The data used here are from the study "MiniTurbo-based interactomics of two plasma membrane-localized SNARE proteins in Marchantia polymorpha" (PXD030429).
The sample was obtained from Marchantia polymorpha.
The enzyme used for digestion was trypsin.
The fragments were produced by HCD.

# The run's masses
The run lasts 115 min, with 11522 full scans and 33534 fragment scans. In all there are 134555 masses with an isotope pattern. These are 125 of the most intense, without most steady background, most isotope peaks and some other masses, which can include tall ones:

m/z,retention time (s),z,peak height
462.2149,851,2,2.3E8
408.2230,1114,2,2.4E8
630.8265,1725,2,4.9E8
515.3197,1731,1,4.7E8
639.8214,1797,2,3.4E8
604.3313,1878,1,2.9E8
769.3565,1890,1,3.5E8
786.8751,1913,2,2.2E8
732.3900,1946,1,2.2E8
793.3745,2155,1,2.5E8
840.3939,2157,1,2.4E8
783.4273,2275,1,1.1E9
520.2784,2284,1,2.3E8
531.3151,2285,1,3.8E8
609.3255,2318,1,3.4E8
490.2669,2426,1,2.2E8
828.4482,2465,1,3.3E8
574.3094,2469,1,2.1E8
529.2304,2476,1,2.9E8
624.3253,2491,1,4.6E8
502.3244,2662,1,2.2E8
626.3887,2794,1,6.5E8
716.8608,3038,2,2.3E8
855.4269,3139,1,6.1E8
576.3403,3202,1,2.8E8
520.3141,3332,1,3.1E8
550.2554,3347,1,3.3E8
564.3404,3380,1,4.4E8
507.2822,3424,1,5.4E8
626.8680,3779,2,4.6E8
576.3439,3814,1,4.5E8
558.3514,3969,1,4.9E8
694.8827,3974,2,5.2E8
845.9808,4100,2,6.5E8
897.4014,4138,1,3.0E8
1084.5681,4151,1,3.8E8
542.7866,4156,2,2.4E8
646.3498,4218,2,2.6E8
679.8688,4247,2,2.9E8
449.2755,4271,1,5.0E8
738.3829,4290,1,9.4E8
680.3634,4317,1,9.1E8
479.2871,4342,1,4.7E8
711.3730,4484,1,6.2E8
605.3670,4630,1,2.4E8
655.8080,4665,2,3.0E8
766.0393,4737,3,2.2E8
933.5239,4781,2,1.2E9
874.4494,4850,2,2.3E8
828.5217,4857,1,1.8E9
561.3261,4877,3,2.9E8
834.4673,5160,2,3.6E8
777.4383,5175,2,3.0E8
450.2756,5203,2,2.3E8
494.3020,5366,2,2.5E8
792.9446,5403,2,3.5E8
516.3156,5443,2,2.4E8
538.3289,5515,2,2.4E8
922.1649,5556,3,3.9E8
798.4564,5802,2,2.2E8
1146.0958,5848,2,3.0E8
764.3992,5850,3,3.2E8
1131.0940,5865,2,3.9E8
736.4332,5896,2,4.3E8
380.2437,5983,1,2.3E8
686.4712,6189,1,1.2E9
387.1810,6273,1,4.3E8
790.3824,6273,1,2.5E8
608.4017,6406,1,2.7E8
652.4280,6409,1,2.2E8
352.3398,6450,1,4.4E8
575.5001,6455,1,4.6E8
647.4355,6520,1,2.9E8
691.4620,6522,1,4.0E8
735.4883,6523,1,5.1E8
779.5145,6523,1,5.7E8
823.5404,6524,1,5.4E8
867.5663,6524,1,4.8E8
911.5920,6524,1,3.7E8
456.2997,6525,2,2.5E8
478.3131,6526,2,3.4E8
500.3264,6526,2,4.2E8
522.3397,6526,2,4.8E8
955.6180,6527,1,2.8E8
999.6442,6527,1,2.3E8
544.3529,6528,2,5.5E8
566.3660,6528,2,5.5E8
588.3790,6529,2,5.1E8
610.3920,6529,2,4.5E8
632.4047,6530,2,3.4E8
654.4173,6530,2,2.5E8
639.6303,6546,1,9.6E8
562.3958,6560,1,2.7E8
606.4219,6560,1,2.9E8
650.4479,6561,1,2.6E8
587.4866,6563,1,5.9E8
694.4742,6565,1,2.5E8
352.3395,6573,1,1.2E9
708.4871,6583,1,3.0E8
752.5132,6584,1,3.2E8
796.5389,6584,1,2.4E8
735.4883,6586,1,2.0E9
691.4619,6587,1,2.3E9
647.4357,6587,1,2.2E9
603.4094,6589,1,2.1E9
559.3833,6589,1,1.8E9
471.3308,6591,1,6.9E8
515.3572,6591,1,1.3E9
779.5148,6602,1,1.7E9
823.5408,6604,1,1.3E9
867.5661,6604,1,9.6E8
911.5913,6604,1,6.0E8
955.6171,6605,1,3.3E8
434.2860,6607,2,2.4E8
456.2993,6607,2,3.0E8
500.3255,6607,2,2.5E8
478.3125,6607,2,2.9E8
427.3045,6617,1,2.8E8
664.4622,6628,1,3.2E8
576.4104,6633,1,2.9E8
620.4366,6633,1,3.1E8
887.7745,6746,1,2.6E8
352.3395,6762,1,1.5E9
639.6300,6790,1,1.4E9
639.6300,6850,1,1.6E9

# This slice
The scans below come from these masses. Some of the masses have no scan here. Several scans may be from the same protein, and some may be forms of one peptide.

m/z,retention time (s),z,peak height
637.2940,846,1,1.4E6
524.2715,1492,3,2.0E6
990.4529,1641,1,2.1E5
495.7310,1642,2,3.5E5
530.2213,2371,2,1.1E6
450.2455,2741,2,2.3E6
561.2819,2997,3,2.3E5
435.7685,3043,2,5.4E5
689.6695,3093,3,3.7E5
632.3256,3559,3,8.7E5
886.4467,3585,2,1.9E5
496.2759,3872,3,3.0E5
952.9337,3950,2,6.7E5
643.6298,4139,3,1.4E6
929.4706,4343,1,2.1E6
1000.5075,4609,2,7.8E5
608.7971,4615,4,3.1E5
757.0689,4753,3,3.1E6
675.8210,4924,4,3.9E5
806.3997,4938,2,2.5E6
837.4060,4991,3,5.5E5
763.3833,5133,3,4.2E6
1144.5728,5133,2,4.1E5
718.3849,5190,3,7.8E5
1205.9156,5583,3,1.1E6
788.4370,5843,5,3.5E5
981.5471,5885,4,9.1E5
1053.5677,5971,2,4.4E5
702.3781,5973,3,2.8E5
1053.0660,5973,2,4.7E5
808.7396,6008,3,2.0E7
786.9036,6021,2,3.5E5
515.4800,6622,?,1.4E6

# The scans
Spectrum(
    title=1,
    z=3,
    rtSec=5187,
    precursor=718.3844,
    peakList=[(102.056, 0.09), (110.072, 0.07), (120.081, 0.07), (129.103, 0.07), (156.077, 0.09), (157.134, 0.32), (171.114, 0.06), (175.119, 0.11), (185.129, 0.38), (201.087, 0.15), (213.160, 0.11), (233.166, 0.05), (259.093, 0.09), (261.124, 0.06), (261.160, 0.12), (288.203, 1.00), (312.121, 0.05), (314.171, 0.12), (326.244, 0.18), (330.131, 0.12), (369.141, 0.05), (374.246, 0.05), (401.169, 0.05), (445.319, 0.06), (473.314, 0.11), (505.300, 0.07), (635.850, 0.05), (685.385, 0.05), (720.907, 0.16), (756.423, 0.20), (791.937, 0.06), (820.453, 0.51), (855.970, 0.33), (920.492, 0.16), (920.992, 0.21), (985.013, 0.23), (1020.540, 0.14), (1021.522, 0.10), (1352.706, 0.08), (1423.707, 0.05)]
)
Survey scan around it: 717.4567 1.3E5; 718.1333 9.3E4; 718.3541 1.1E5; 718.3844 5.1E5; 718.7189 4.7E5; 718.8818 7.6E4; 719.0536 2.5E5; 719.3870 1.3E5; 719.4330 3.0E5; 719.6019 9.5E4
Best candidate: IAEEAGAAAVMALERVPADIR - 0.99
Source protein: pyridoxal 5'-phosphate synthase (glutamine hydrolyzing) (AXG93_2590s1040, A0A176VQC0)
Fragment matches: 102.056 (imm(E)); 157.134 (a2); 171.114 (internal AV); 175.119 (y1); 185.129 (b2); 201.087 (internal AE); 259.093 (internal EE); 288.203 (y2); 312.121 (internal AEE-H2O); 314.171 (b3); 330.131 (internal AEE); 401.169 (internal AEEA); 635.850 (y11^2+); 685.385 (y12^2+); 720.907 (y13^2+); 756.423 (y14^2+); 791.937 (y15^2+); 820.453 (y16^2+); 855.970 (y17^2+); 920.492 (y18^2+); 920.992 (y18^2+ isotope); 985.013 (y19^2+); 1020.540 (y20^2+)

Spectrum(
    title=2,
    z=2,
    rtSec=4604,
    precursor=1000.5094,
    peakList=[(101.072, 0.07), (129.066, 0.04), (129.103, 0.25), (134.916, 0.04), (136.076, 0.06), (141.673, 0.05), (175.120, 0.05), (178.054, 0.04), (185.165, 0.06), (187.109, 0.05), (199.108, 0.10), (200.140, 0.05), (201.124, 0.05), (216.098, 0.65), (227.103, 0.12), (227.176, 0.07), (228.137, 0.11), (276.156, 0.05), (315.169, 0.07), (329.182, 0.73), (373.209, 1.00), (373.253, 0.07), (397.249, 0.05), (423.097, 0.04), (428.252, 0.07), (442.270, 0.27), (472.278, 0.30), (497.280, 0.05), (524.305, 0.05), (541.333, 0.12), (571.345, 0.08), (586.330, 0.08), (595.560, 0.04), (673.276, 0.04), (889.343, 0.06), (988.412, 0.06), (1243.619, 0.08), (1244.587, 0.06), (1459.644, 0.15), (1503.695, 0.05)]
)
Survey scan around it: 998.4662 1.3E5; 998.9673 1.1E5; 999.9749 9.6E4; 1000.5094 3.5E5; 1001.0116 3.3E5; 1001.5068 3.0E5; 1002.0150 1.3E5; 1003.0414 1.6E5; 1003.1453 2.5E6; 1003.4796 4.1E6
Best candidate: TNILVSEEDEDAIVVPEK - 0.99
Source protein: Fructose-1,6-bisphosphatase, cytosolic (AXG93_4491s1030, A0A176WS00)
Fragment matches: 129.103 (y1-H2O); 187.109 (internal VS); 199.108 (internal PE-CO); 200.140 (internal NI-CO); 216.098 (b2); 227.103 (internal PE); 227.176 (internal IL); 228.137 (internal NI); 276.156 (y2); 329.182 (b3); 373.209 (y3); 442.270 (b4); 472.278 (y4); 524.305 (b5-NH3); 541.333 (b5); 571.345 (y5); 1243.619 (y11)

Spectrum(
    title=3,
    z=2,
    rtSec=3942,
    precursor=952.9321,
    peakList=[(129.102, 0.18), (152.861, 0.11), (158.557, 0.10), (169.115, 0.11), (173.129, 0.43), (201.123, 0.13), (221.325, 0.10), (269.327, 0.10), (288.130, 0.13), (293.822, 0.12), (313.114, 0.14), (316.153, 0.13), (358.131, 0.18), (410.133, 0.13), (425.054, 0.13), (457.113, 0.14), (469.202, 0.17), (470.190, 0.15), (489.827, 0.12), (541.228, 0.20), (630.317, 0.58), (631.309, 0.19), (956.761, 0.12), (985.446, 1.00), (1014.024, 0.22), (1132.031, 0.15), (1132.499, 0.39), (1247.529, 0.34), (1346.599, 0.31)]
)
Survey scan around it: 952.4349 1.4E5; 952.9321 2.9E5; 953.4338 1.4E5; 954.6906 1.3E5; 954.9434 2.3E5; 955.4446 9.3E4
Best candidate: SIDNGAVDFPEEPDEAAK with an M+1 precursor - 0.85
Source protein: Phospholipase D (Mp_3g10710, A0AAF6AZG3)
Fragment matches: 129.102 (y1-H2O); 173.129 (a2); 201.123 (b2); 316.153 (b3); 469.202 (b5-H2O); 470.190 (b5-NH3); 541.228 (b6-NH3); 630.317 (y6); 985.446 (y9); 1132.499 (y10); 1247.529 (y11); 1346.599 (y12)

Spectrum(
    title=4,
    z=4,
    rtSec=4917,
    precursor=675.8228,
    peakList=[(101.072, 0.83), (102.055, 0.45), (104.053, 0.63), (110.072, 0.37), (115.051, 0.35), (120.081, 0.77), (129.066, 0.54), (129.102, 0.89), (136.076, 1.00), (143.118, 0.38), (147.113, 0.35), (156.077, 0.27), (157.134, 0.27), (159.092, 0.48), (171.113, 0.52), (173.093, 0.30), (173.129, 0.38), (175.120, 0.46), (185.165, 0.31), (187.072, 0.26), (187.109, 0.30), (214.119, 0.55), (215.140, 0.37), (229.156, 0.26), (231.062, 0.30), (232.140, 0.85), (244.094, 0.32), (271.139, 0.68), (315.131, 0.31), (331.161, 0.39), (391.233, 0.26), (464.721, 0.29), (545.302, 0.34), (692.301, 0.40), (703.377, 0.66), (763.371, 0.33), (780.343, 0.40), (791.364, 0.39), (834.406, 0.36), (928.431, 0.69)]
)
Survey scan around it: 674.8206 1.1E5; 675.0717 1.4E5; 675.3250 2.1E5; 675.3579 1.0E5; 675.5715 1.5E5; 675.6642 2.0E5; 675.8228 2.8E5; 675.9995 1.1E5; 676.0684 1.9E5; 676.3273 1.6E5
Best candidate: LGEQIKAVDDAGC[+57.0215]DWIHVDVMDGR with an M+1 precursor - 0.90
Source protein: ribulose-phosphate 3-epimerase (AXG93_763s1190, A0A176WRD6)
Fragment matches: 101.072 (imm(Q)); 102.055 (imm(E)); 104.053 (imm(M)); 110.072 (imm(H)); 143.118 (a2); 159.092 (imm(W)); 171.113 (b2); 175.120 (y1); 232.140 (y2); 244.094 (internal DAG); 315.131 (internal GEQ); 464.721 (y8^2+); 692.301 (y6); 780.343 (y13^2+); 791.364 (y7); 928.431 (y8)

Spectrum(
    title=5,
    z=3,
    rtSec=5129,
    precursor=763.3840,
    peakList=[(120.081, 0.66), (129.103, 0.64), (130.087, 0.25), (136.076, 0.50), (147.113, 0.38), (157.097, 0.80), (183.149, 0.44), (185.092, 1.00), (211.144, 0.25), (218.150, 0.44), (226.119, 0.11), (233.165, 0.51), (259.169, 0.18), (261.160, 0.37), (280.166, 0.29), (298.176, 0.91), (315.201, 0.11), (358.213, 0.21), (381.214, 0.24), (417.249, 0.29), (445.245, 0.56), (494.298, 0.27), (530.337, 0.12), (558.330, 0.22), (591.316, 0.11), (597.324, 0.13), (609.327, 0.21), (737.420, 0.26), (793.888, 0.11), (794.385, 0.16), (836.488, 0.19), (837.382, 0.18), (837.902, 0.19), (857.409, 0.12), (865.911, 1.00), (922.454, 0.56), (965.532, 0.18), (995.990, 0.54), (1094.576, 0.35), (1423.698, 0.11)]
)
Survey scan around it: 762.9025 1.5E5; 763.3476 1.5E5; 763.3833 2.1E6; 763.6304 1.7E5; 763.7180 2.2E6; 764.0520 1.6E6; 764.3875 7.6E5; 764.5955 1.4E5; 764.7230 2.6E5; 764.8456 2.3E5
Best candidate: SPIFLGSYDDVEEVKDLYAK - 0.99
Source protein: Fructose-1,6-bisphosphatase, cytosolic (AXG93_4491s1030, A0A176WS00)
Fragment matches: 120.081 (imm(F)); 129.103 (y1-H2O); 130.087 (y1-NH3); 136.076 (imm(Y)); 147.113 (y1); 157.097 (a2); 183.149 (internal PI-CO); 185.092 (b2); 211.144 (internal PI); 218.150 (y2); 233.165 (internal IF-CO); 261.160 (internal IF); 280.166 (b3-H2O); 298.176 (b3); 358.213 (internal PIF); 381.214 (y3); 417.249 (a4); 445.245 (b4); 494.298 (y4); 530.337 (a5); 558.330 (b5); 591.316 (y5-H2O); 597.324 (y10^2+); 609.327 (y5); 737.420 (y6); 793.888 (y13^2+); 794.385 (y13^2+ isotope); 836.488 (y7); 865.911 (y15^2+); 922.454 (y16^2+); 965.532 (y8); 995.990 (y17^2+); 1094.576 (y9); 1423.698 (y12)

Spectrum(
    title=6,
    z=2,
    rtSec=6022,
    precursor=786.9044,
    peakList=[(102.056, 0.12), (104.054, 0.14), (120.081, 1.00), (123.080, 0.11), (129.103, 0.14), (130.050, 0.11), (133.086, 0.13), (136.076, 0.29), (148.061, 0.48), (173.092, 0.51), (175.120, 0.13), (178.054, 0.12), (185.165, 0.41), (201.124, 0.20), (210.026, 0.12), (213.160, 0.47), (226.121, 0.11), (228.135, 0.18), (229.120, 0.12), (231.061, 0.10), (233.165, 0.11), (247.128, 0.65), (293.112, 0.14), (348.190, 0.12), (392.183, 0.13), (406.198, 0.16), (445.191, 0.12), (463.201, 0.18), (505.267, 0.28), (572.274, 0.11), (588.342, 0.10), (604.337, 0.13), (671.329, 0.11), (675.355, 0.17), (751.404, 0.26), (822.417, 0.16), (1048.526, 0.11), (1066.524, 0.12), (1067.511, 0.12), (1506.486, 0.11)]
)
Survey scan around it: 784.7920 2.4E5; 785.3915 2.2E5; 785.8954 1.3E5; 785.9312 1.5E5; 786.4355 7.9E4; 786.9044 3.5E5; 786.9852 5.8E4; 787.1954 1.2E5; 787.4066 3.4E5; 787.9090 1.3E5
Best candidate: VLYEVFPMSFLVE - 0.99
Source protein: Fructose-1,6-bisphosphatase, cytosolic (AXG93_4491s1030, A0A176WS00)
Fragment matches: 102.056 (imm(E)); 104.054 (imm(M)); 120.081 (imm(F)); 130.050 (y1-H2O); 136.076 (imm(Y)); 148.061 (y1); 185.165 (a2); 213.160 (b2); 229.120 (y2-H2O); 247.128 (y2); 293.112 (internal YE); 348.190 (internal SFL); 392.183 (internal YEV); 406.198 (internal LYE); 463.201 (internal FPMS); 505.267 (b4); 604.337 (b5); 675.355 (internal PMSFLV); 751.404 (b6); 822.417 (y7); 1048.526 (b9-H2O); 1066.524 (b9)

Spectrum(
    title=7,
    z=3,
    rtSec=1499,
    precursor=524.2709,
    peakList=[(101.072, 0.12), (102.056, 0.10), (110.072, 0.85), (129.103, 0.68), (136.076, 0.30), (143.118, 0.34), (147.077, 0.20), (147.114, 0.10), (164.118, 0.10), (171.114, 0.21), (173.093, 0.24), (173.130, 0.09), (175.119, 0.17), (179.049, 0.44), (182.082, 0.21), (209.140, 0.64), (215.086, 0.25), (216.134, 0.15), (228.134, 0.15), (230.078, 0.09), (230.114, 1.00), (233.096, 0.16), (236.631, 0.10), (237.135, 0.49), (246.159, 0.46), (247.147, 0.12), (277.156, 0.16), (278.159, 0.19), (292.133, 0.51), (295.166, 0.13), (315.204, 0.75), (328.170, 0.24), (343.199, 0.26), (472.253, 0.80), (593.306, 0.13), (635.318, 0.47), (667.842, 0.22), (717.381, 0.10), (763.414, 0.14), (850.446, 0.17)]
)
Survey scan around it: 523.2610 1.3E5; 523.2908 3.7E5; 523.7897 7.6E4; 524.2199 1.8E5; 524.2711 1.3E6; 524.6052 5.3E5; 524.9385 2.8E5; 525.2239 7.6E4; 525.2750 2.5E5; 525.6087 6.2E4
Best candidate: HVLNEQSKYPEAR - 0.99
Source protein: Fructose-1,6-bisphosphatase, cytosolic (AXG93_4491s1030, A0A176WS00)
Fragment matches: 101.072 (imm(Q)); 102.056 (imm(E)); 110.072 (imm(H)); 136.076 (imm(Y)); 175.119 (y1); 209.140 (a2); 216.134 (internal SK); 228.134 (internal LN); 236.631 (y4^2+); 237.135 (b2); 246.159 (y2); 472.253 (y4); 593.306 (b5); 635.318 (y5); 667.842 (y11^2+); 717.381 (y12^2+); 763.414 (y6); 850.446 (y7)

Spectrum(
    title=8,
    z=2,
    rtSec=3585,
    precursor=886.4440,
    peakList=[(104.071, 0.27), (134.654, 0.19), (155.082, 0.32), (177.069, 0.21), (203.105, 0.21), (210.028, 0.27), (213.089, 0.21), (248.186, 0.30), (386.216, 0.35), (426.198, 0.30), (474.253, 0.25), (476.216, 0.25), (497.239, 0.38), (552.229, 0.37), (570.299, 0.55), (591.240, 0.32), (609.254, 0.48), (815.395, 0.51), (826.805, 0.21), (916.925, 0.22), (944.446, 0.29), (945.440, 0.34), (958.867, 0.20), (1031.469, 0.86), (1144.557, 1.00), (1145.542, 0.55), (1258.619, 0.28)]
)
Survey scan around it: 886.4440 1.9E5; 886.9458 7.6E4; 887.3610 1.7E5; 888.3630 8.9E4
Best candidate: ASEGGLILSEGTSPSPGGR - 0.90
Source protein: NADH:flavin oxidoreductase/NADH oxidase N-terminal domain-containing protein (Mp_5g09670, A0AAF6BGP0)
Fragment matches: 155.082 (internal PG); 386.216 (y4); 497.239 (b6-H2O); 570.299 (y6); 815.395 (y9); 944.446 (y10); 1031.469 (y11); 1144.557 (y12)

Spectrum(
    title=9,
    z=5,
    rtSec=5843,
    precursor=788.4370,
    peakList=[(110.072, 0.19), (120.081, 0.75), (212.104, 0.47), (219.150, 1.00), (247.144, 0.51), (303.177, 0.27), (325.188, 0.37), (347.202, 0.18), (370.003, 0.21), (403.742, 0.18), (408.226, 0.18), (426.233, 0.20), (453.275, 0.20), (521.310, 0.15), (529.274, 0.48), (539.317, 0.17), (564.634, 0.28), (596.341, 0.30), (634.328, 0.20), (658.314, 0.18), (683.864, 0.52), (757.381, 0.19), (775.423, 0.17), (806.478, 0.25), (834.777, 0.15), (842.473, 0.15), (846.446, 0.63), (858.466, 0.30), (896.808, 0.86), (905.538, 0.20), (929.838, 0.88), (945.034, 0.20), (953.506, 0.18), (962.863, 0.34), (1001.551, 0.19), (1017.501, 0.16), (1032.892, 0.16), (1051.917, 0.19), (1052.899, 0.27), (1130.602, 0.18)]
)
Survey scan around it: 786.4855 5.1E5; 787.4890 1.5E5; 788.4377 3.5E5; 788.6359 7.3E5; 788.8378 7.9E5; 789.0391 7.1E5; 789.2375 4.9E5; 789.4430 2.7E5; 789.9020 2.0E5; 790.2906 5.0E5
Best candidate: FVPNITIGPLVVDAIRPTTELPLDVHLM[+15.9949]IVEPEQR - 0.99
Source protein: ribulose-phosphate 3-epimerase (AXG93_763s1190, A0A176WRD6)
Fragment matches: 110.072 (imm(H)); 120.081 (imm(F)); 212.104 (internal PN); 219.150 (a2); 247.144 (b2); 303.177 (y2); 325.188 (internal PNI); 426.233 (internal PNIT); 453.275 (internal ELPL); 529.274 (y4); 539.317 (internal PNITI); 564.634 (y14^3+); 596.341 (internal PNITIG); 634.328 (y10^2+); 658.314 (y5); 683.864 (y11^2+); 757.381 (y6); 834.777 (y21^3+); 842.473 (b8); 846.446 (y14^2+); 858.466 (y22^3+); 896.808 (y23^3+); 929.838 (y24^3+); 953.506 (y8-CH4SO); 962.863 (y25^3+); 1017.501 (y8); 1032.892 (y27^3+); 1051.917 (y28^3+); 1130.602 (y9)

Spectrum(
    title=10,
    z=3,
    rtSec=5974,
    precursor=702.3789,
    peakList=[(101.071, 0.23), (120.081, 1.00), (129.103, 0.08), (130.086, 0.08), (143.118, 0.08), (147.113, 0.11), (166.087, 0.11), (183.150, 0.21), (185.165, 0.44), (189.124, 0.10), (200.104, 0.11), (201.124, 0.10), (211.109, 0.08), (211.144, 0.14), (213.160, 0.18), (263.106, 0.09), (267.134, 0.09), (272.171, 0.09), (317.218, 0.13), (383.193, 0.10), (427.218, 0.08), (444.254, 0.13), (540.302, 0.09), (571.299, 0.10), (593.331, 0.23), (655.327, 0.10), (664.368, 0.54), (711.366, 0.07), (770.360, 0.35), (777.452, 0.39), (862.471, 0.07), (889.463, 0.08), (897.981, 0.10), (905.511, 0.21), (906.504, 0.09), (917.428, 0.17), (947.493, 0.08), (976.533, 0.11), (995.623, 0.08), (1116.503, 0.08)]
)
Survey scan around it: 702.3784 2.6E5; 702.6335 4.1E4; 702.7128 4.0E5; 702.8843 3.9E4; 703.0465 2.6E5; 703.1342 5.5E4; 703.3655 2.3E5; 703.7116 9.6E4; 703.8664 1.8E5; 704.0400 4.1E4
Best candidate: LVPISELDDFAQLAFEGIK - 0.90
Source protein: Activating signal cointegrator 1 complex subunit 3 (AXG93_3893s1430, A0A176WBF2)
Fragment matches: 101.071 (imm(Q)); 120.081 (imm(F)); 129.103 (y1-H2O); 130.086 (y1-NH3); 147.113 (y1); 183.150 (internal PI-CO); 185.165 (a2); 200.104 (internal AQ); 201.124 (internal IS); 211.144 (internal PI); 213.160 (b2); 263.106 (internal DF); 317.218 (y3); 427.218 (internal PISE); 444.254 (y8-H2O^2+); 540.302 (internal PISEL); 593.331 (y5); 655.327 (internal PISELD); 664.368 (y6); 777.452 (y7); 889.463 (y16-H2O^2+); 905.511 (y8)

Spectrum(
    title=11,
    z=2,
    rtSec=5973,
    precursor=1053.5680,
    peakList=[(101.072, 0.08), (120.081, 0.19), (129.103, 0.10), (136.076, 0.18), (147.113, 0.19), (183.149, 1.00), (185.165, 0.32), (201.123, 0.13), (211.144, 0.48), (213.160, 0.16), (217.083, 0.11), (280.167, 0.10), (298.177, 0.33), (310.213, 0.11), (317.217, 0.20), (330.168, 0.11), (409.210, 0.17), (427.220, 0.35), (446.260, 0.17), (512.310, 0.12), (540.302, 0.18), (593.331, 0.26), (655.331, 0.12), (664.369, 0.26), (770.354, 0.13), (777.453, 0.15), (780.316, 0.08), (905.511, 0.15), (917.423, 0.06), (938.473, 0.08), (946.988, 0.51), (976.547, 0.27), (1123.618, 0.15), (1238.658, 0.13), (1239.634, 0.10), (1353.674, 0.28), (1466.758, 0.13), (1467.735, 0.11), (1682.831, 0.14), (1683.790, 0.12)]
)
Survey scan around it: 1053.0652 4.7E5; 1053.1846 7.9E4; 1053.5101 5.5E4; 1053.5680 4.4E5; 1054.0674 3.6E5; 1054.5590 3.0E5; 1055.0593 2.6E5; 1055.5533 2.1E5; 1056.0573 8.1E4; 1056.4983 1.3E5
Best candidate: LVPISELDDFAQLAFEGIK with an M+1 precursor - 0.99
Source protein: Activating signal cointegrator 1 complex subunit 3 (AXG93_3893s1430, A0A176WBF2)
Fragment matches: 101.072 (imm(Q)); 120.081 (imm(F)); 129.103 (y1-H2O); 147.113 (y1); 183.149 (internal PI-CO); 185.165 (a2); 201.123 (internal IS); 211.144 (internal PI); 213.160 (b2); 217.083 (internal SE); 280.167 (internal PIS-H2O); 298.177 (internal PIS); 310.213 (b3); 317.217 (y3); 330.168 (internal ISE); 427.220 (internal PISE); 446.260 (y4); 540.302 (internal PISEL); 593.331 (y5); 655.331 (internal PISELD); 664.369 (y6); 777.453 (y7); 905.511 (y8); 938.473 (y17-NH3^2+); 946.988 (y17^2+); 976.547 (y9); 1123.618 (y10); 1353.674 (y12); 1466.758 (y13); 1682.831 (y15)

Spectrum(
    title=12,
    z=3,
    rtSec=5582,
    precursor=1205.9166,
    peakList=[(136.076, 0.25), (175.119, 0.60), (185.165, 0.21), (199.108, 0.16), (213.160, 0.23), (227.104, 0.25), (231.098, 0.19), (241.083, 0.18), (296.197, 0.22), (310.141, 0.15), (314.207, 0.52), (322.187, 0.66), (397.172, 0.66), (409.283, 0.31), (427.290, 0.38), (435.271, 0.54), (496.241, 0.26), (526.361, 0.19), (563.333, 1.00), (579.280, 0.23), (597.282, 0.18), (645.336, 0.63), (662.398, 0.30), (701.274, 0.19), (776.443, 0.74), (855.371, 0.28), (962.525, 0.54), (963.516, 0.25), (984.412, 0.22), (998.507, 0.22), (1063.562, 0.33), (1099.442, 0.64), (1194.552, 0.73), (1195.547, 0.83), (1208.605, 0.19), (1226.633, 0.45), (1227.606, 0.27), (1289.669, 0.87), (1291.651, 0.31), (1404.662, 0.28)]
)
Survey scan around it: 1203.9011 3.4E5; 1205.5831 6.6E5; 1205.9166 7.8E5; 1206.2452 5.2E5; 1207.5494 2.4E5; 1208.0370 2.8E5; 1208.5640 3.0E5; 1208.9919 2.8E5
Best candidate: LVTIVDQNDIDPPSDVTEEEDPETWNVQLFR with an M+2 precursor - 0.99
Source protein: Phospholipase D (Mp_3g10710, A0AAF6AZG3)
Fragment matches: 175.119 (y1); 185.165 (a2); 199.108 (internal PE-CO); 213.160 (b2); 227.104 (internal PE); 231.098 (internal TE); 296.197 (b3-H2O); 310.141 (internal DPP); 314.207 (b3); 322.187 (y2); 397.172 (internal DPPS); 409.283 (b4-H2O); 427.290 (b4); 435.271 (y3); 496.241 (internal PPSDV); 526.361 (b5); 563.333 (y4); 645.336 (y10^2+); 662.398 (y5); 776.443 (y6); 962.525 (y7); 998.507 (b9); 1063.562 (y8); 1194.552 (y20^2+); 1208.605 (b11-H2O); 1226.633 (b11); 1289.669 (y10)

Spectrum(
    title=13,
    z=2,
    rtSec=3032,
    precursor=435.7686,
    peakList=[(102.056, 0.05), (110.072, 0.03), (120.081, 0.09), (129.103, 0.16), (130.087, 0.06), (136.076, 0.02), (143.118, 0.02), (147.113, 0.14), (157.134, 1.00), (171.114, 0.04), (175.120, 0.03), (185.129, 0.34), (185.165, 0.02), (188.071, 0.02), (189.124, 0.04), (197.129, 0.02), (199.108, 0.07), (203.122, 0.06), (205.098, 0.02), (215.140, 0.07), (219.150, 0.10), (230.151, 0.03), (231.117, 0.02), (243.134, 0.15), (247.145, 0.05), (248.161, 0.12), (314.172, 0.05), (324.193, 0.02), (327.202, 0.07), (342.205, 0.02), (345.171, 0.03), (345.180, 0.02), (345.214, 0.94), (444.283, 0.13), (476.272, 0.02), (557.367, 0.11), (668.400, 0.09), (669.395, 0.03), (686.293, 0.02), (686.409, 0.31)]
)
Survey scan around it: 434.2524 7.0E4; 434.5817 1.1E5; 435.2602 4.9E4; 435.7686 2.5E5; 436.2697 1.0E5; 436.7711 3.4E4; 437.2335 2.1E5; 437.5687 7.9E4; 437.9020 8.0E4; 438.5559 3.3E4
Best candidate: ALELVPTK - 0.99
Source protein: Fructose-1,6-bisphosphatase, cytosolic (AXG93_4491s1030, A0A176WS00)
Fragment matches: 102.056 (imm(E)); 129.103 (y1-H2O); 130.087 (y1-NH3); 147.113 (y1); 157.134 (a2); 171.114 (internal PT-CO); 185.129 (b2); 197.129 (internal VP); 199.108 (internal PT); 215.140 (internal LE-CO); 230.151 (y2-H2O); 243.134 (internal LE); 248.161 (y2); 314.172 (b3); 324.193 (internal ELV-H2O); 327.202 (y3-H2O); 342.205 (internal ELV); 345.214 (y3); 444.283 (y4); 557.367 (y5); 668.400 (y6-H2O); 686.409 (y6)

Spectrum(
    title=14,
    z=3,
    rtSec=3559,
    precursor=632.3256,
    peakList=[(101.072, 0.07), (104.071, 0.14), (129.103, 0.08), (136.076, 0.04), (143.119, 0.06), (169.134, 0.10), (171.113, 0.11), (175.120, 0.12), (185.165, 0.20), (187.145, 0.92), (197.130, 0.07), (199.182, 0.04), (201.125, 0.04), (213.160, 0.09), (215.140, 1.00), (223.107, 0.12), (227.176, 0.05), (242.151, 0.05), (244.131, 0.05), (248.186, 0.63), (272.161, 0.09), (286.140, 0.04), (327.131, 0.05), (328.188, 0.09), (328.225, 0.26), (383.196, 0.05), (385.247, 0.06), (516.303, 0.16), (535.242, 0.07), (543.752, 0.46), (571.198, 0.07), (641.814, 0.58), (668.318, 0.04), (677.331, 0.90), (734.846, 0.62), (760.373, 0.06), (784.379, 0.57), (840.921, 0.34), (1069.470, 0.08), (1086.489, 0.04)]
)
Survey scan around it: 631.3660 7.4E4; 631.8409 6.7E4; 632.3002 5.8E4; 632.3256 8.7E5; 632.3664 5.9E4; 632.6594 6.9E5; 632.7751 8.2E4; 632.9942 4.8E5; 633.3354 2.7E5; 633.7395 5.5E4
Best candidate: TLIVDAPVPGGDEDGQRR - 0.99
Source protein: Phospholipase D (Mp_3g10710, A0AAF6AZG3)
Fragment matches: 101.072 (imm(Q)); 175.120 (y1); 185.165 (internal IV-CO); 187.145 (a2); 197.130 (b2-H2O); 199.182 (internal LI-CO); 213.160 (internal IV); 215.140 (b2); 227.176 (internal LI); 286.140 (internal VDA); 327.131 (internal PGGD); 328.188 (internal IVD); 328.225 (b3); 383.196 (internal VDAP); 516.303 (y4); 535.242 (y10-NH3^2+); 543.752 (y10^2+); 571.198 (internal PGGDED); 641.814 (y12^2+); 677.331 (y13^2+); 734.846 (y14^2+); 760.373 (y6); 784.379 (y15^2+); 840.921 (y16^2+); 1069.470 (y10-NH3); 1086.489 (y10)

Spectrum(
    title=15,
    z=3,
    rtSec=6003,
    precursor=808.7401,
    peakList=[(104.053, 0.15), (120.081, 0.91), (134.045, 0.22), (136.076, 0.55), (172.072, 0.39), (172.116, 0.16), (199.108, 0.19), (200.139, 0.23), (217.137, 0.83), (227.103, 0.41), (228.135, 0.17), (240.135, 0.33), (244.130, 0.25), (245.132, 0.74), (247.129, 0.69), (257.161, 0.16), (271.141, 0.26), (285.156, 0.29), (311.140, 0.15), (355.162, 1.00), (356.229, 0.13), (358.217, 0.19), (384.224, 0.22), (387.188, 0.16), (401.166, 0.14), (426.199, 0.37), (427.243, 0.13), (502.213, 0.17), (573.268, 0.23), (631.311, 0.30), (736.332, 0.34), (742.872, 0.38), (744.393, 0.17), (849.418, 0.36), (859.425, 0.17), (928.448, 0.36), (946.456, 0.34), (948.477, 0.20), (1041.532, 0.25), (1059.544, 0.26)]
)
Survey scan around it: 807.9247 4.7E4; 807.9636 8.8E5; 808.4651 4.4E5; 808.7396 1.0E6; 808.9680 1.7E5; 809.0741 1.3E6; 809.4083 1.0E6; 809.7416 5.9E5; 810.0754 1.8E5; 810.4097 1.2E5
Best candidate: APAVQARM[+15.9949]PSYGTQVSVQTGSDR with an M+2 precursor - 0.40
Source protein: Activating signal cointegrator 1 complex subunit 3 (AXG93_3893s1430, A0A176WBF2), if the peptide is right
Fragment matches: 104.053 (imm(M)); 136.076 (imm(Y)); 240.135 (b3); 849.418 (y8); 948.477 (y9)

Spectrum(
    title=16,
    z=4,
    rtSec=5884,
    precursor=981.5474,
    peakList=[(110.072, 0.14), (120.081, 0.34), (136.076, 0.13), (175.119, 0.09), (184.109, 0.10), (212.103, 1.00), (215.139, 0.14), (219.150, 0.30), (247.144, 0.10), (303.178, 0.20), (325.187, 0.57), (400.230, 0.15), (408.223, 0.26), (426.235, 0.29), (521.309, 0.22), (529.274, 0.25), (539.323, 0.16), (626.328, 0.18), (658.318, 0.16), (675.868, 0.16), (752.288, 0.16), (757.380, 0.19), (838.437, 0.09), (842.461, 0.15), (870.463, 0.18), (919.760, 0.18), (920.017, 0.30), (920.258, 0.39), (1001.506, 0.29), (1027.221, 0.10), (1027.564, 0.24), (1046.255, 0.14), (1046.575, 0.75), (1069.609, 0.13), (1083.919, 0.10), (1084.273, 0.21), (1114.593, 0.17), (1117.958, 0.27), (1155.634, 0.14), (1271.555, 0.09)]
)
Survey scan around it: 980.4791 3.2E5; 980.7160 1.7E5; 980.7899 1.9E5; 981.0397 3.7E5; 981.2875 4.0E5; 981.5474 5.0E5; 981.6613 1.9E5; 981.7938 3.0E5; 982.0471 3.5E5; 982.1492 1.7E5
Best candidate: FVPNITIGPLVVDAIRPTTELPLDVHLMIVEPEQR with an M+1 precursor - 0.95
Source protein: ribulose-phosphate 3-epimerase (AXG93_763s1190, A0A176WRD6)
Fragment matches: 110.072 (imm(H)); 120.081 (imm(F)); 175.119 (y1); 184.109 (internal PN-CO); 212.103 (internal PN); 215.139 (internal IT); 219.150 (a2); 247.144 (b2); 303.178 (y2); 325.187 (internal PNI); 426.235 (internal PNIT); 529.274 (y4); 539.323 (internal PNITI); 626.328 (y10^2+); 658.318 (y5); 675.868 (y11^2+); 757.380 (y6); 838.437 (y14^2+); 842.461 (b8); 870.463 (y7); 919.760 (y33^4+); 920.017 (y33^4+ isotope); 1001.506 (y8); 1027.564 (y27^3+); 1046.575 (y28^3+); 1084.273 (y29^3+); 1114.593 (y9); 1117.958 (y30^3+); 1155.634 (y31^3+)

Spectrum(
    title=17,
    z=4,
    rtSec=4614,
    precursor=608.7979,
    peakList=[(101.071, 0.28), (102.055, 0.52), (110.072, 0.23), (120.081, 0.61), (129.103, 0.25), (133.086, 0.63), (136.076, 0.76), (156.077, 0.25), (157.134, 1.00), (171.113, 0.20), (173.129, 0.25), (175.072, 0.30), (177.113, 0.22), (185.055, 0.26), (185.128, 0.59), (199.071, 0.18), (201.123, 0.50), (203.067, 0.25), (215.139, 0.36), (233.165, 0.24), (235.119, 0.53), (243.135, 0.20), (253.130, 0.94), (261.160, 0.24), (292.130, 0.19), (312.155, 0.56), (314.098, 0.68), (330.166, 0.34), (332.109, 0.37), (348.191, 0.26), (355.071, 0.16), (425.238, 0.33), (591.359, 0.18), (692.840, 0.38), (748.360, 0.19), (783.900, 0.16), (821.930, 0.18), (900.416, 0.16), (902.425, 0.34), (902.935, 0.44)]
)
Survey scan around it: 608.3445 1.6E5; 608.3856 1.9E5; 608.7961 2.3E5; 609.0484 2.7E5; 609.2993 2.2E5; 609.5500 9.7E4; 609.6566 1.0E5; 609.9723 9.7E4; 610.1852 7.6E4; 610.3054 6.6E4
Best candidate: DSEIAIGAYQPHHLLNSEGFPH - 0.90
Source protein: Phospholipase D (Mp_3g10710, A0AAF6AZG3)
Fragment matches: 101.071 (imm(Q)); 102.055 (imm(E)); 110.072 (imm(H)); 120.081 (imm(F)); 136.076 (imm(Y)); 156.077 (y1); 175.072 (a2); 185.055 (b2-H2O); 203.067 (b2); 235.119 (y2-H2O); 253.130 (y2); 292.130 (internal GAY); 312.155 (internal SEI-H2O); 314.098 (b3-H2O); 330.166 (internal SEI); 332.109 (b3); 692.840 (y12^2+); 748.360 (y13-NH3^2+); 900.416 (y8); 902.425 (y16^2+)

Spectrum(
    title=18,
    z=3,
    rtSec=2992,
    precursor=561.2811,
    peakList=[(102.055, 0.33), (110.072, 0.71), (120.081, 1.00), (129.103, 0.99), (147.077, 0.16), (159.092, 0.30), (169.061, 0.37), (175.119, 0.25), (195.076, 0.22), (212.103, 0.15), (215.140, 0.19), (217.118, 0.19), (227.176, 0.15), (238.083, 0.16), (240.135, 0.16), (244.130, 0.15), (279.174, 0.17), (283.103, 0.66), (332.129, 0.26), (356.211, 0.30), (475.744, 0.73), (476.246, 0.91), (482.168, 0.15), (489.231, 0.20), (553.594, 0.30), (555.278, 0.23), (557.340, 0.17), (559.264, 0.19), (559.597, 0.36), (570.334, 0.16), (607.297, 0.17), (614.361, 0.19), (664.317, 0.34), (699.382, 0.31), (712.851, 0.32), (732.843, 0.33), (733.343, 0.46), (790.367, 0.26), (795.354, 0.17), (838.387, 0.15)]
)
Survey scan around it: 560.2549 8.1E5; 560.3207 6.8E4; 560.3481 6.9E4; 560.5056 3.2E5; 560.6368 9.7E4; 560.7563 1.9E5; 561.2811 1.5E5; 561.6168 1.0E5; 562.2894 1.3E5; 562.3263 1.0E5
Best candidate: EKDSLSWHEIGRPQ - 0.90
Source protein: Elongator complex protein 2 (AXG93_1847s1490, A0A176VFK8)
Fragment matches: 102.055 (a1); 110.072 (imm(H)); 147.077 (y1); 159.092 (imm(W)); 240.135 (b2-H2O); 244.130 (y2); 555.278 (y9^2+); 570.334 (y5); 699.382 (y6); 712.851 (y12^2+)

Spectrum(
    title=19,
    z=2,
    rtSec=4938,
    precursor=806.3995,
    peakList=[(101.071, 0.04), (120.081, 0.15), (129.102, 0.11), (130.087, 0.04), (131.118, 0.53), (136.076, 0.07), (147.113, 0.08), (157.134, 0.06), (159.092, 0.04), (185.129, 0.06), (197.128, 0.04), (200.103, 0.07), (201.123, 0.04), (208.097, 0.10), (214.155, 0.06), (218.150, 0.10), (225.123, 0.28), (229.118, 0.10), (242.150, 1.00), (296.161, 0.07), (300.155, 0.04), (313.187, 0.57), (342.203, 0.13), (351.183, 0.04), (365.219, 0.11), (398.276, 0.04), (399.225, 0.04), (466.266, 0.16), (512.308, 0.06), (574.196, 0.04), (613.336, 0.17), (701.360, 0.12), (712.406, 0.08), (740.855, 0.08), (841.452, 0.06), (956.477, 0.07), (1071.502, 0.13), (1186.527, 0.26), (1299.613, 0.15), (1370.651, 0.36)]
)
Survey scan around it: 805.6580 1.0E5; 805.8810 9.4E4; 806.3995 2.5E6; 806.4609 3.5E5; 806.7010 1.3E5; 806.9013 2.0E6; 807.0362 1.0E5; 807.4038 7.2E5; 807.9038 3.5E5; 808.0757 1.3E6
Best candidate: LQALDDDEVFTFAK - 0.99
Source protein: pyridoxal 5'-phosphate synthase (glutamine hydrolyzing) (AXG93_2590s1040, A0A176VQC0)
Fragment matches: 101.071 (imm(Q)); 120.081 (imm(F)); 129.102 (y1-H2O); 130.087 (y1-NH3); 147.113 (y1); 157.134 (internal AL-CO); 185.129 (internal AL); 200.103 (internal QA); 201.123 (y2-NH3); 214.155 (a2); 218.150 (y2); 225.123 (b2-NH3); 229.118 (internal LD); 242.150 (b2); 296.161 (b3-NH3); 300.155 (internal ALD); 313.187 (b3); 365.219 (y3); 466.266 (y4); 613.336 (y5); 712.406 (y6); 740.855 (y13-H2O^2+); 841.452 (y7); 956.477 (y8); 1071.502 (y9); 1186.527 (y10); 1299.613 (y11); 1370.651 (y12)

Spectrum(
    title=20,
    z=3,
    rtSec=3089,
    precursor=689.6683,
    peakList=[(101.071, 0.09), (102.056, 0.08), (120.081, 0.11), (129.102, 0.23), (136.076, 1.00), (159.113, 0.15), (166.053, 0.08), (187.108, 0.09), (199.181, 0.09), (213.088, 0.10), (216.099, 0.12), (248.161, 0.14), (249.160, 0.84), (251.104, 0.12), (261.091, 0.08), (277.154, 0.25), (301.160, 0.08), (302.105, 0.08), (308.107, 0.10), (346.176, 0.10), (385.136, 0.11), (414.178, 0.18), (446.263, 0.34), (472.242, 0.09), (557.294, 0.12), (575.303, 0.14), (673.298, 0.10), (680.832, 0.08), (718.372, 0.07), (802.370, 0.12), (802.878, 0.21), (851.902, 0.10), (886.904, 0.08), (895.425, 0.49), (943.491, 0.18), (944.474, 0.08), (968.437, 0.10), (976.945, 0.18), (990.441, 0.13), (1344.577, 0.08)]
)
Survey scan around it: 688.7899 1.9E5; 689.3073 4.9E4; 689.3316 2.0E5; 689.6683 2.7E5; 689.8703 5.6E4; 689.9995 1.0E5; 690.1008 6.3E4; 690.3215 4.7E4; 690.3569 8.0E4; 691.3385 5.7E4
Best candidate: IYSVNEGNAKNWDEPTTK with an M+1 precursor - 0.99
Source protein: Fructose-1,6-bisphosphatase, cytosolic (AXG93_4491s1030, A0A176WS00)
Fragment matches: 102.056 (imm(E)); 129.102 (y1-H2O); 136.076 (imm(Y)); 159.113 (internal SV-CO); 187.108 (internal SV); 248.161 (y2); 249.160 (a2); 251.104 (internal YS); 277.154 (b2); 346.176 (b3-H2O); 446.263 (y4); 557.294 (y5-H2O); 575.303 (y5); 673.298 (y6-NH3); 680.832 (y12^2+); 802.370 (y14^2+); 802.878 (y14^2+ isotope); 851.902 (y15^2+); 886.904 (y16-NH3^2+); 895.425 (y16^2+); 968.437 (y17-NH3^2+); 976.945 (y17^2+); 990.441 (y8)

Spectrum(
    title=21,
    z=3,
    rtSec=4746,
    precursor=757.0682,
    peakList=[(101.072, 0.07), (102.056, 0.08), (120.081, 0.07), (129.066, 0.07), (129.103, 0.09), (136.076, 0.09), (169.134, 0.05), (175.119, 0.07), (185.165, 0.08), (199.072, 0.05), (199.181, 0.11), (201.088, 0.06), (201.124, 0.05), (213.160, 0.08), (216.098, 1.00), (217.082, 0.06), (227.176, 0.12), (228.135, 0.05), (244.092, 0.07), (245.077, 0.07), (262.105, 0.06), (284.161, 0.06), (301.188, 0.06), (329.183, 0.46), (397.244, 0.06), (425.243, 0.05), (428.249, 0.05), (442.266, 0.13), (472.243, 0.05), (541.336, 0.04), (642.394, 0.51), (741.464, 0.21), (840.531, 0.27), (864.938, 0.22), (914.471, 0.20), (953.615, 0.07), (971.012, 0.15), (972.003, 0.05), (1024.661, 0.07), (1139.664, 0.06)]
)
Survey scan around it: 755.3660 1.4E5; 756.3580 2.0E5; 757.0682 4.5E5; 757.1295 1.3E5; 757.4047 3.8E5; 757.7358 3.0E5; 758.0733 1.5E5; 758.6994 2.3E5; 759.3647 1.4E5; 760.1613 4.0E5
Relative to scan 2, this peptide measures about 269.18 Da heavier. Recurring here: that scan's b2, b3, b4 and b5. Shifted by that mass: that scan's y3 to 642.394 (y5 here), y4 to 741.464 (y6 here), y5 to 840.531 (y7 here).
Best candidate: TNILVSEEDEDAIVVPEKLR - 0.99
Source protein: Fructose-1,6-bisphosphatase, cytosolic (AXG93_4491s1030, A0A176WS00)
Fragment matches: 102.056 (imm(E)); 175.119 (y1); 185.165 (internal LV-CO); 199.072 (b2-NH3); 199.181 (internal IL-CO); 213.160 (internal LV); 216.098 (b2); 217.082 (internal SE); 227.176 (internal IL); 228.135 (internal NI); 245.077 (internal ED); 301.188 (a3); 329.183 (b3); 425.243 (b4-NH3); 442.266 (b4); 541.336 (b5); 642.394 (y5); 741.464 (y6); 840.531 (y7); 864.938 (y15^2+); 914.471 (y16^2+); 953.615 (y8); 971.012 (y17^2+); 1024.661 (y9)

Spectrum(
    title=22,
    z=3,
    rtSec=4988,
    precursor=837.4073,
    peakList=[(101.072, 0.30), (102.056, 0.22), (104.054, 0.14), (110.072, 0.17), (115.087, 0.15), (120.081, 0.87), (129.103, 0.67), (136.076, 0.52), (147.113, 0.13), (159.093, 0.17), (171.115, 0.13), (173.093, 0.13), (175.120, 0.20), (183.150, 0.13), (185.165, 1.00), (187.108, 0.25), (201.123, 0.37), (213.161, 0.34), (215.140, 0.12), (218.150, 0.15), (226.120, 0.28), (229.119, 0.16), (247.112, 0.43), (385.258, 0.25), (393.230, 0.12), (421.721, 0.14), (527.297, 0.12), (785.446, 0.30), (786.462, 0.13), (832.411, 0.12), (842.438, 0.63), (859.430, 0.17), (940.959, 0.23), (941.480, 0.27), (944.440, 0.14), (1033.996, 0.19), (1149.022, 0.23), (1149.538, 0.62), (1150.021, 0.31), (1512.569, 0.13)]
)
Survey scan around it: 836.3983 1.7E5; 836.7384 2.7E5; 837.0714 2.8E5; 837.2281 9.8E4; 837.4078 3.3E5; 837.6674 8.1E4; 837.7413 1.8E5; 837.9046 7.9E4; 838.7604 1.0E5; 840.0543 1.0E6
Best candidate: VIDDWYDLFRDNGDPVKGGEAK with an M+1 precursor - 0.90
Source protein: Phospholipase D (Mp_3g10710, A0AAF6AZG3)
Fragment matches: 102.056 (imm(E)); 120.081 (imm(F)); 129.103 (y1-H2O); 136.076 (imm(Y)); 147.113 (y1); 159.093 (imm(W)); 185.165 (a2); 201.123 (y2-NH3); 213.161 (b2); 218.150 (y2); 229.119 (internal ID); 393.230 (y8^2+); 785.446 (y8); 859.430 (y16^2+); 940.959 (y17^2+); 1033.996 (y18^2+); 1149.022 (y20^2+); 1149.538 (b9-H2O)

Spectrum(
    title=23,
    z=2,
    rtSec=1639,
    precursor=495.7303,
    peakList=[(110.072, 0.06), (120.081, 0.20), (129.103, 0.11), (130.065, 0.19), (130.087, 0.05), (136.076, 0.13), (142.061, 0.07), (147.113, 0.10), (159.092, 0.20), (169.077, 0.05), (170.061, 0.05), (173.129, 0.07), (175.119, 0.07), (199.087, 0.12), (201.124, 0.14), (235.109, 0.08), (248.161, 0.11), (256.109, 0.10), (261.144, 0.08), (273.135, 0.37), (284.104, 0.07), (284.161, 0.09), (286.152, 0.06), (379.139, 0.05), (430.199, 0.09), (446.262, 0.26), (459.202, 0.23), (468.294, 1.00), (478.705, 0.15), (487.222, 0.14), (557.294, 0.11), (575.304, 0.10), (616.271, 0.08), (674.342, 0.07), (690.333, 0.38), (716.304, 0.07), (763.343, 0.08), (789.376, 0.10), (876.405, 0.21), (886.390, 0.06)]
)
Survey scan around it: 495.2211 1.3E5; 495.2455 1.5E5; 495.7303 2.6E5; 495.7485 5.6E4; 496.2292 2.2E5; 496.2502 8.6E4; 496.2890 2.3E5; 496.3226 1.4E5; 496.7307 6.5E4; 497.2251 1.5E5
Best candidate: NWDEPTTK - 0.99
Source protein: Fructose-1,6-bisphosphatase, cytosolic (AXG93_4491s1030, A0A176WS00)
Fragment matches: 129.103 (y1-H2O); 130.087 (y1-NH3); 147.113 (y1); 159.092 (imm(W)); 248.161 (y2); 273.135 (a2); 284.104 (b2-NH3); 430.199 (y7-NH3^2+); 446.262 (y4); 487.222 (parent-NH3^2+); 557.294 (y5-H2O); 575.304 (y5); 690.333 (y6); 876.405 (y7)

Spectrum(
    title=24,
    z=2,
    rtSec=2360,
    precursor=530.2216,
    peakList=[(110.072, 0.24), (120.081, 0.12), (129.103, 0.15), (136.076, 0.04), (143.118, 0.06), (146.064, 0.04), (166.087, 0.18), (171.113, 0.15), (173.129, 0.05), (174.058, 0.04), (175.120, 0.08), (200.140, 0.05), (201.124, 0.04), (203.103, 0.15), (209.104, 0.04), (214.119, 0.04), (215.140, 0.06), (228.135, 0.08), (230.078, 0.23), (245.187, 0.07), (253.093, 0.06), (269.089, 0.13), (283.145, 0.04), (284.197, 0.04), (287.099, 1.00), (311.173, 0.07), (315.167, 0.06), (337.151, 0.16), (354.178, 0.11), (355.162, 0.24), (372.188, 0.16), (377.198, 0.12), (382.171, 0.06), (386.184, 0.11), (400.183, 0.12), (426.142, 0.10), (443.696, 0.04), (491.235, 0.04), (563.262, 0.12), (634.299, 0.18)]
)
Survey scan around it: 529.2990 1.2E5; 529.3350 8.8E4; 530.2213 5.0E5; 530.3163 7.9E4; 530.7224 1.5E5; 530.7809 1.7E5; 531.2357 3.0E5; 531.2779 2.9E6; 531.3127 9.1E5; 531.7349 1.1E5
Best candidate: [+42.0106]-MDHAADAMR - 0.99
Source protein: Fructose-1,6-bisphosphatase, cytosolic (AXG93_4491s1030, A0A176WS00)
Fragment matches: 110.072 (imm(H)); 146.064 (a1); 174.058 (b1); 175.120 (y1); 377.198 (y3); 386.184 (y7^2+); 426.142 (b3); 443.696 (y8^2+); 563.262 (y5); 634.299 (y6)

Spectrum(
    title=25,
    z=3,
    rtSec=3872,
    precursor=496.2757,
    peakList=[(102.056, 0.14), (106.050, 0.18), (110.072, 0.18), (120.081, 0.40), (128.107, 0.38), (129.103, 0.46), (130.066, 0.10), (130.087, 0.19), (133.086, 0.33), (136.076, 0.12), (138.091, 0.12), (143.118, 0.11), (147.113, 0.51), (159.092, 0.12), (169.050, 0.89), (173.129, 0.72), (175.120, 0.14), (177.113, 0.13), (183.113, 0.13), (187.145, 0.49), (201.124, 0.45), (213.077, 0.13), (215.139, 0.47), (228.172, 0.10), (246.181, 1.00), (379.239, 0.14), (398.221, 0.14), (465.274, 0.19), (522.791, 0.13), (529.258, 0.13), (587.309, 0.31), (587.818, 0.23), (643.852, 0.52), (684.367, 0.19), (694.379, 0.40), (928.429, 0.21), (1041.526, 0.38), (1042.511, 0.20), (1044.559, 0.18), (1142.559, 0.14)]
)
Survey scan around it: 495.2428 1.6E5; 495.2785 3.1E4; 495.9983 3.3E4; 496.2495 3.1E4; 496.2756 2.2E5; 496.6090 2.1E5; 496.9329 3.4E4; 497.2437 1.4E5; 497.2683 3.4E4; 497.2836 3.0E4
Best candidate: VTLEDGLIREDVK - 0.99
Source protein: Elongator complex protein 2 (AXG93_1847s1490, A0A176VFK8)
Fragment matches: 102.056 (imm(E)); 129.103 (y1-H2O); 130.087 (y1-NH3); 147.113 (y1); 173.129 (a2); 183.113 (b2-H2O); 187.145 (internal TL-CO); 201.124 (b2); 215.139 (internal TL); 228.172 (y2-H2O); 246.181 (y2); 465.274 (y8^2+); 522.791 (y9^2+); 587.309 (y10^2+); 643.852 (y11^2+); 694.379 (y12^2+); 1044.559 (y9)

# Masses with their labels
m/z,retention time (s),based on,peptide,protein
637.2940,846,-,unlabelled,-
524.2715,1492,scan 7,HVLNEQSKYPEAR,"Fructose-1,6-bisphosphatase, cytosolic (A0A176WS00)"
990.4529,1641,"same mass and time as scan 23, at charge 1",NWDEPTTK,"Fructose-1,6-bisphosphatase, cytosolic (A0A176WS00)"
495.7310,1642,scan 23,NWDEPTTK,"Fructose-1,6-bisphosphatase, cytosolic (A0A176WS00)"
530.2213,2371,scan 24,[+42.0106]-MDHAADAMR,"Fructose-1,6-bisphosphatase, cytosolic (A0A176WS00)"
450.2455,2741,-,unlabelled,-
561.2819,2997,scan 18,EKDSLSWHEIGRPQ,Elongator complex protein 2 (A0A176VFK8)
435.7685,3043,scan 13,ALELVPTK,"Fructose-1,6-bisphosphatase, cytosolic (A0A176WS00)"
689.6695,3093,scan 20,IYSVNEGNAKNWDEPTTK with an M+1 precursor,"Fructose-1,6-bisphosphatase, cytosolic (A0A176WS00)"
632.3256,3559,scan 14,TLIVDAPVPGGDEDGQRR,Phospholipase D (A0AAF6AZG3)
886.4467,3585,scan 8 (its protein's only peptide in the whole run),ASEGGLILSEGTSPSPGGR,NADH:flavin oxidoreductase/NADH oxidase N-terminal domain-containing protein (A0AAF6BGP0) (rests on one peptide)
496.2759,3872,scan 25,VTLEDGLIREDVK,Elongator complex protein 2 (A0A176VFK8)
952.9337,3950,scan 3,SIDNGAVDFPEEPDEAAK with an M+1 precursor,Phospholipase D (A0AAF6AZG3)
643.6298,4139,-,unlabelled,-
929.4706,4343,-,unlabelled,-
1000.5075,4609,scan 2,TNILVSEEDEDAIVVPEK,"Fructose-1,6-bisphosphatase, cytosolic (A0A176WS00)"
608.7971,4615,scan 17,DSEIAIGAYQPHHLLNSEGFPH,Phospholipase D (A0AAF6AZG3)
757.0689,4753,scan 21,TNILVSEEDEDAIVVPEKLR,"Fructose-1,6-bisphosphatase, cytosolic (A0A176WS00)"
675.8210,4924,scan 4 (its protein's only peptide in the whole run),LGEQIKAVDDAGC[+57.0215]DWIHVDVMDGR with an M+1 precursor,ribulose-phosphate 3-epimerase (A0A176WRD6) (rests on one peptide)
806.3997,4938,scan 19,LQALDDDEVFTFAK,pyridoxal 5'-phosphate synthase (glutamine hydrolyzing) (A0A176VQC0)
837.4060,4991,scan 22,VIDDWYDLFRDNGDPVKGGEAK with an M+1 precursor,Phospholipase D (A0AAF6AZG3)
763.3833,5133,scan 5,SPIFLGSYDDVEEVKDLYAK,"Fructose-1,6-bisphosphatase, cytosolic (A0A176WS00)"
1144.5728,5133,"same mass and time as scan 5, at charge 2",SPIFLGSYDDVEEVKDLYAK,"Fructose-1,6-bisphosphatase, cytosolic (A0A176WS00)"
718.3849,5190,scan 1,IAEEAGAAAVMALERVPADIR,pyridoxal 5'-phosphate synthase (glutamine hydrolyzing) (A0A176VQC0)
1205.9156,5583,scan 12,LVTIVDQNDIDPPSDVTEEEDPETWNVQLFR with an M+2 precursor,Phospholipase D (A0AAF6AZG3)
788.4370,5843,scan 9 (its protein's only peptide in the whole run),FVPNITIGPLVVDAIRPTTELPLDVHLM[+15.9949]IVEPEQR,ribulose-phosphate 3-epimerase (A0A176WRD6) (rests on one peptide)
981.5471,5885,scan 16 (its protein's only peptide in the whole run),FVPNITIGPLVVDAIRPTTELPLDVHLMIVEPEQR with an M+1 precursor,ribulose-phosphate 3-epimerase (A0A176WRD6) (rests on one peptide)
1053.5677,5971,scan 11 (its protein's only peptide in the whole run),LVPISELDDFAQLAFEGIK with an M+1 precursor,Activating signal cointegrator 1 complex subunit 3 (A0A176WBF2) (rests on one peptide)
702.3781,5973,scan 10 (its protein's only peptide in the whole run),LVPISELDDFAQLAFEGIK,Activating signal cointegrator 1 complex subunit 3 (A0A176WBF2) (rests on one peptide)
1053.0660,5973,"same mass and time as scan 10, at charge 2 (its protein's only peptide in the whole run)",LVPISELDDFAQLAFEGIK,Activating signal cointegrator 1 complex subunit 3 (A0A176WBF2) (rests on one peptide)
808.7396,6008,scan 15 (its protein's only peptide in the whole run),APAVQARM[+15.9949]PSYGTQVSVQTGSDR with an M+2 precursor (only a guess),"Activating signal cointegrator 1 complex subunit 3 (A0A176WBF2), if the peptide is right (rests on one peptide)"
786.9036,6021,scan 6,VLYEVFPMSFLVE,"Fructose-1,6-bisphosphatase, cytosolic (A0A176WS00)"
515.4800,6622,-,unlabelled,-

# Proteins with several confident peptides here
- Scans 1 and 19: 2 peptides of pyridoxal 5'-phosphate synthase (glutamine hydrolyzing) (AXG93_2590s1040, A0A176VQC0). These scans cover residues 49-69 and 190-203 of its 383 residues.
- Scans 2, 5, 6, 7, 13, 20, 21, 23 and 24: 9 peptides of Fructose-1,6-bisphosphatase, cytosolic (AXG93_4491s1030, A0A176WS00). These scans cover residues 1-9, 18-30, 94-113, 211-228, 280-292, 305-312 and 317-336 of its 338 residues.
- Scans 3, 12, 14, 17 and 22: 5 peptides of Phospholipase D (Mp_3g10710, A0AAF6AZG3). These scans cover residues 125-146, 340-357, 445-493 and 691-712 of its 812 residues.
- Scans 4, 9 and 16: 2 peptides of ribulose-phosphate 3-epimerase (AXG93_763s1190, A0A176WRD6). These scans cover residues 261-319 of its 470 residues.
- Scans 18 and 25: 2 peptides of Elongator complex protein 2 (AXG93_1847s1490, A0A176VFK8). These scans cover residues 474-487 and 537-549 of its 904 residues.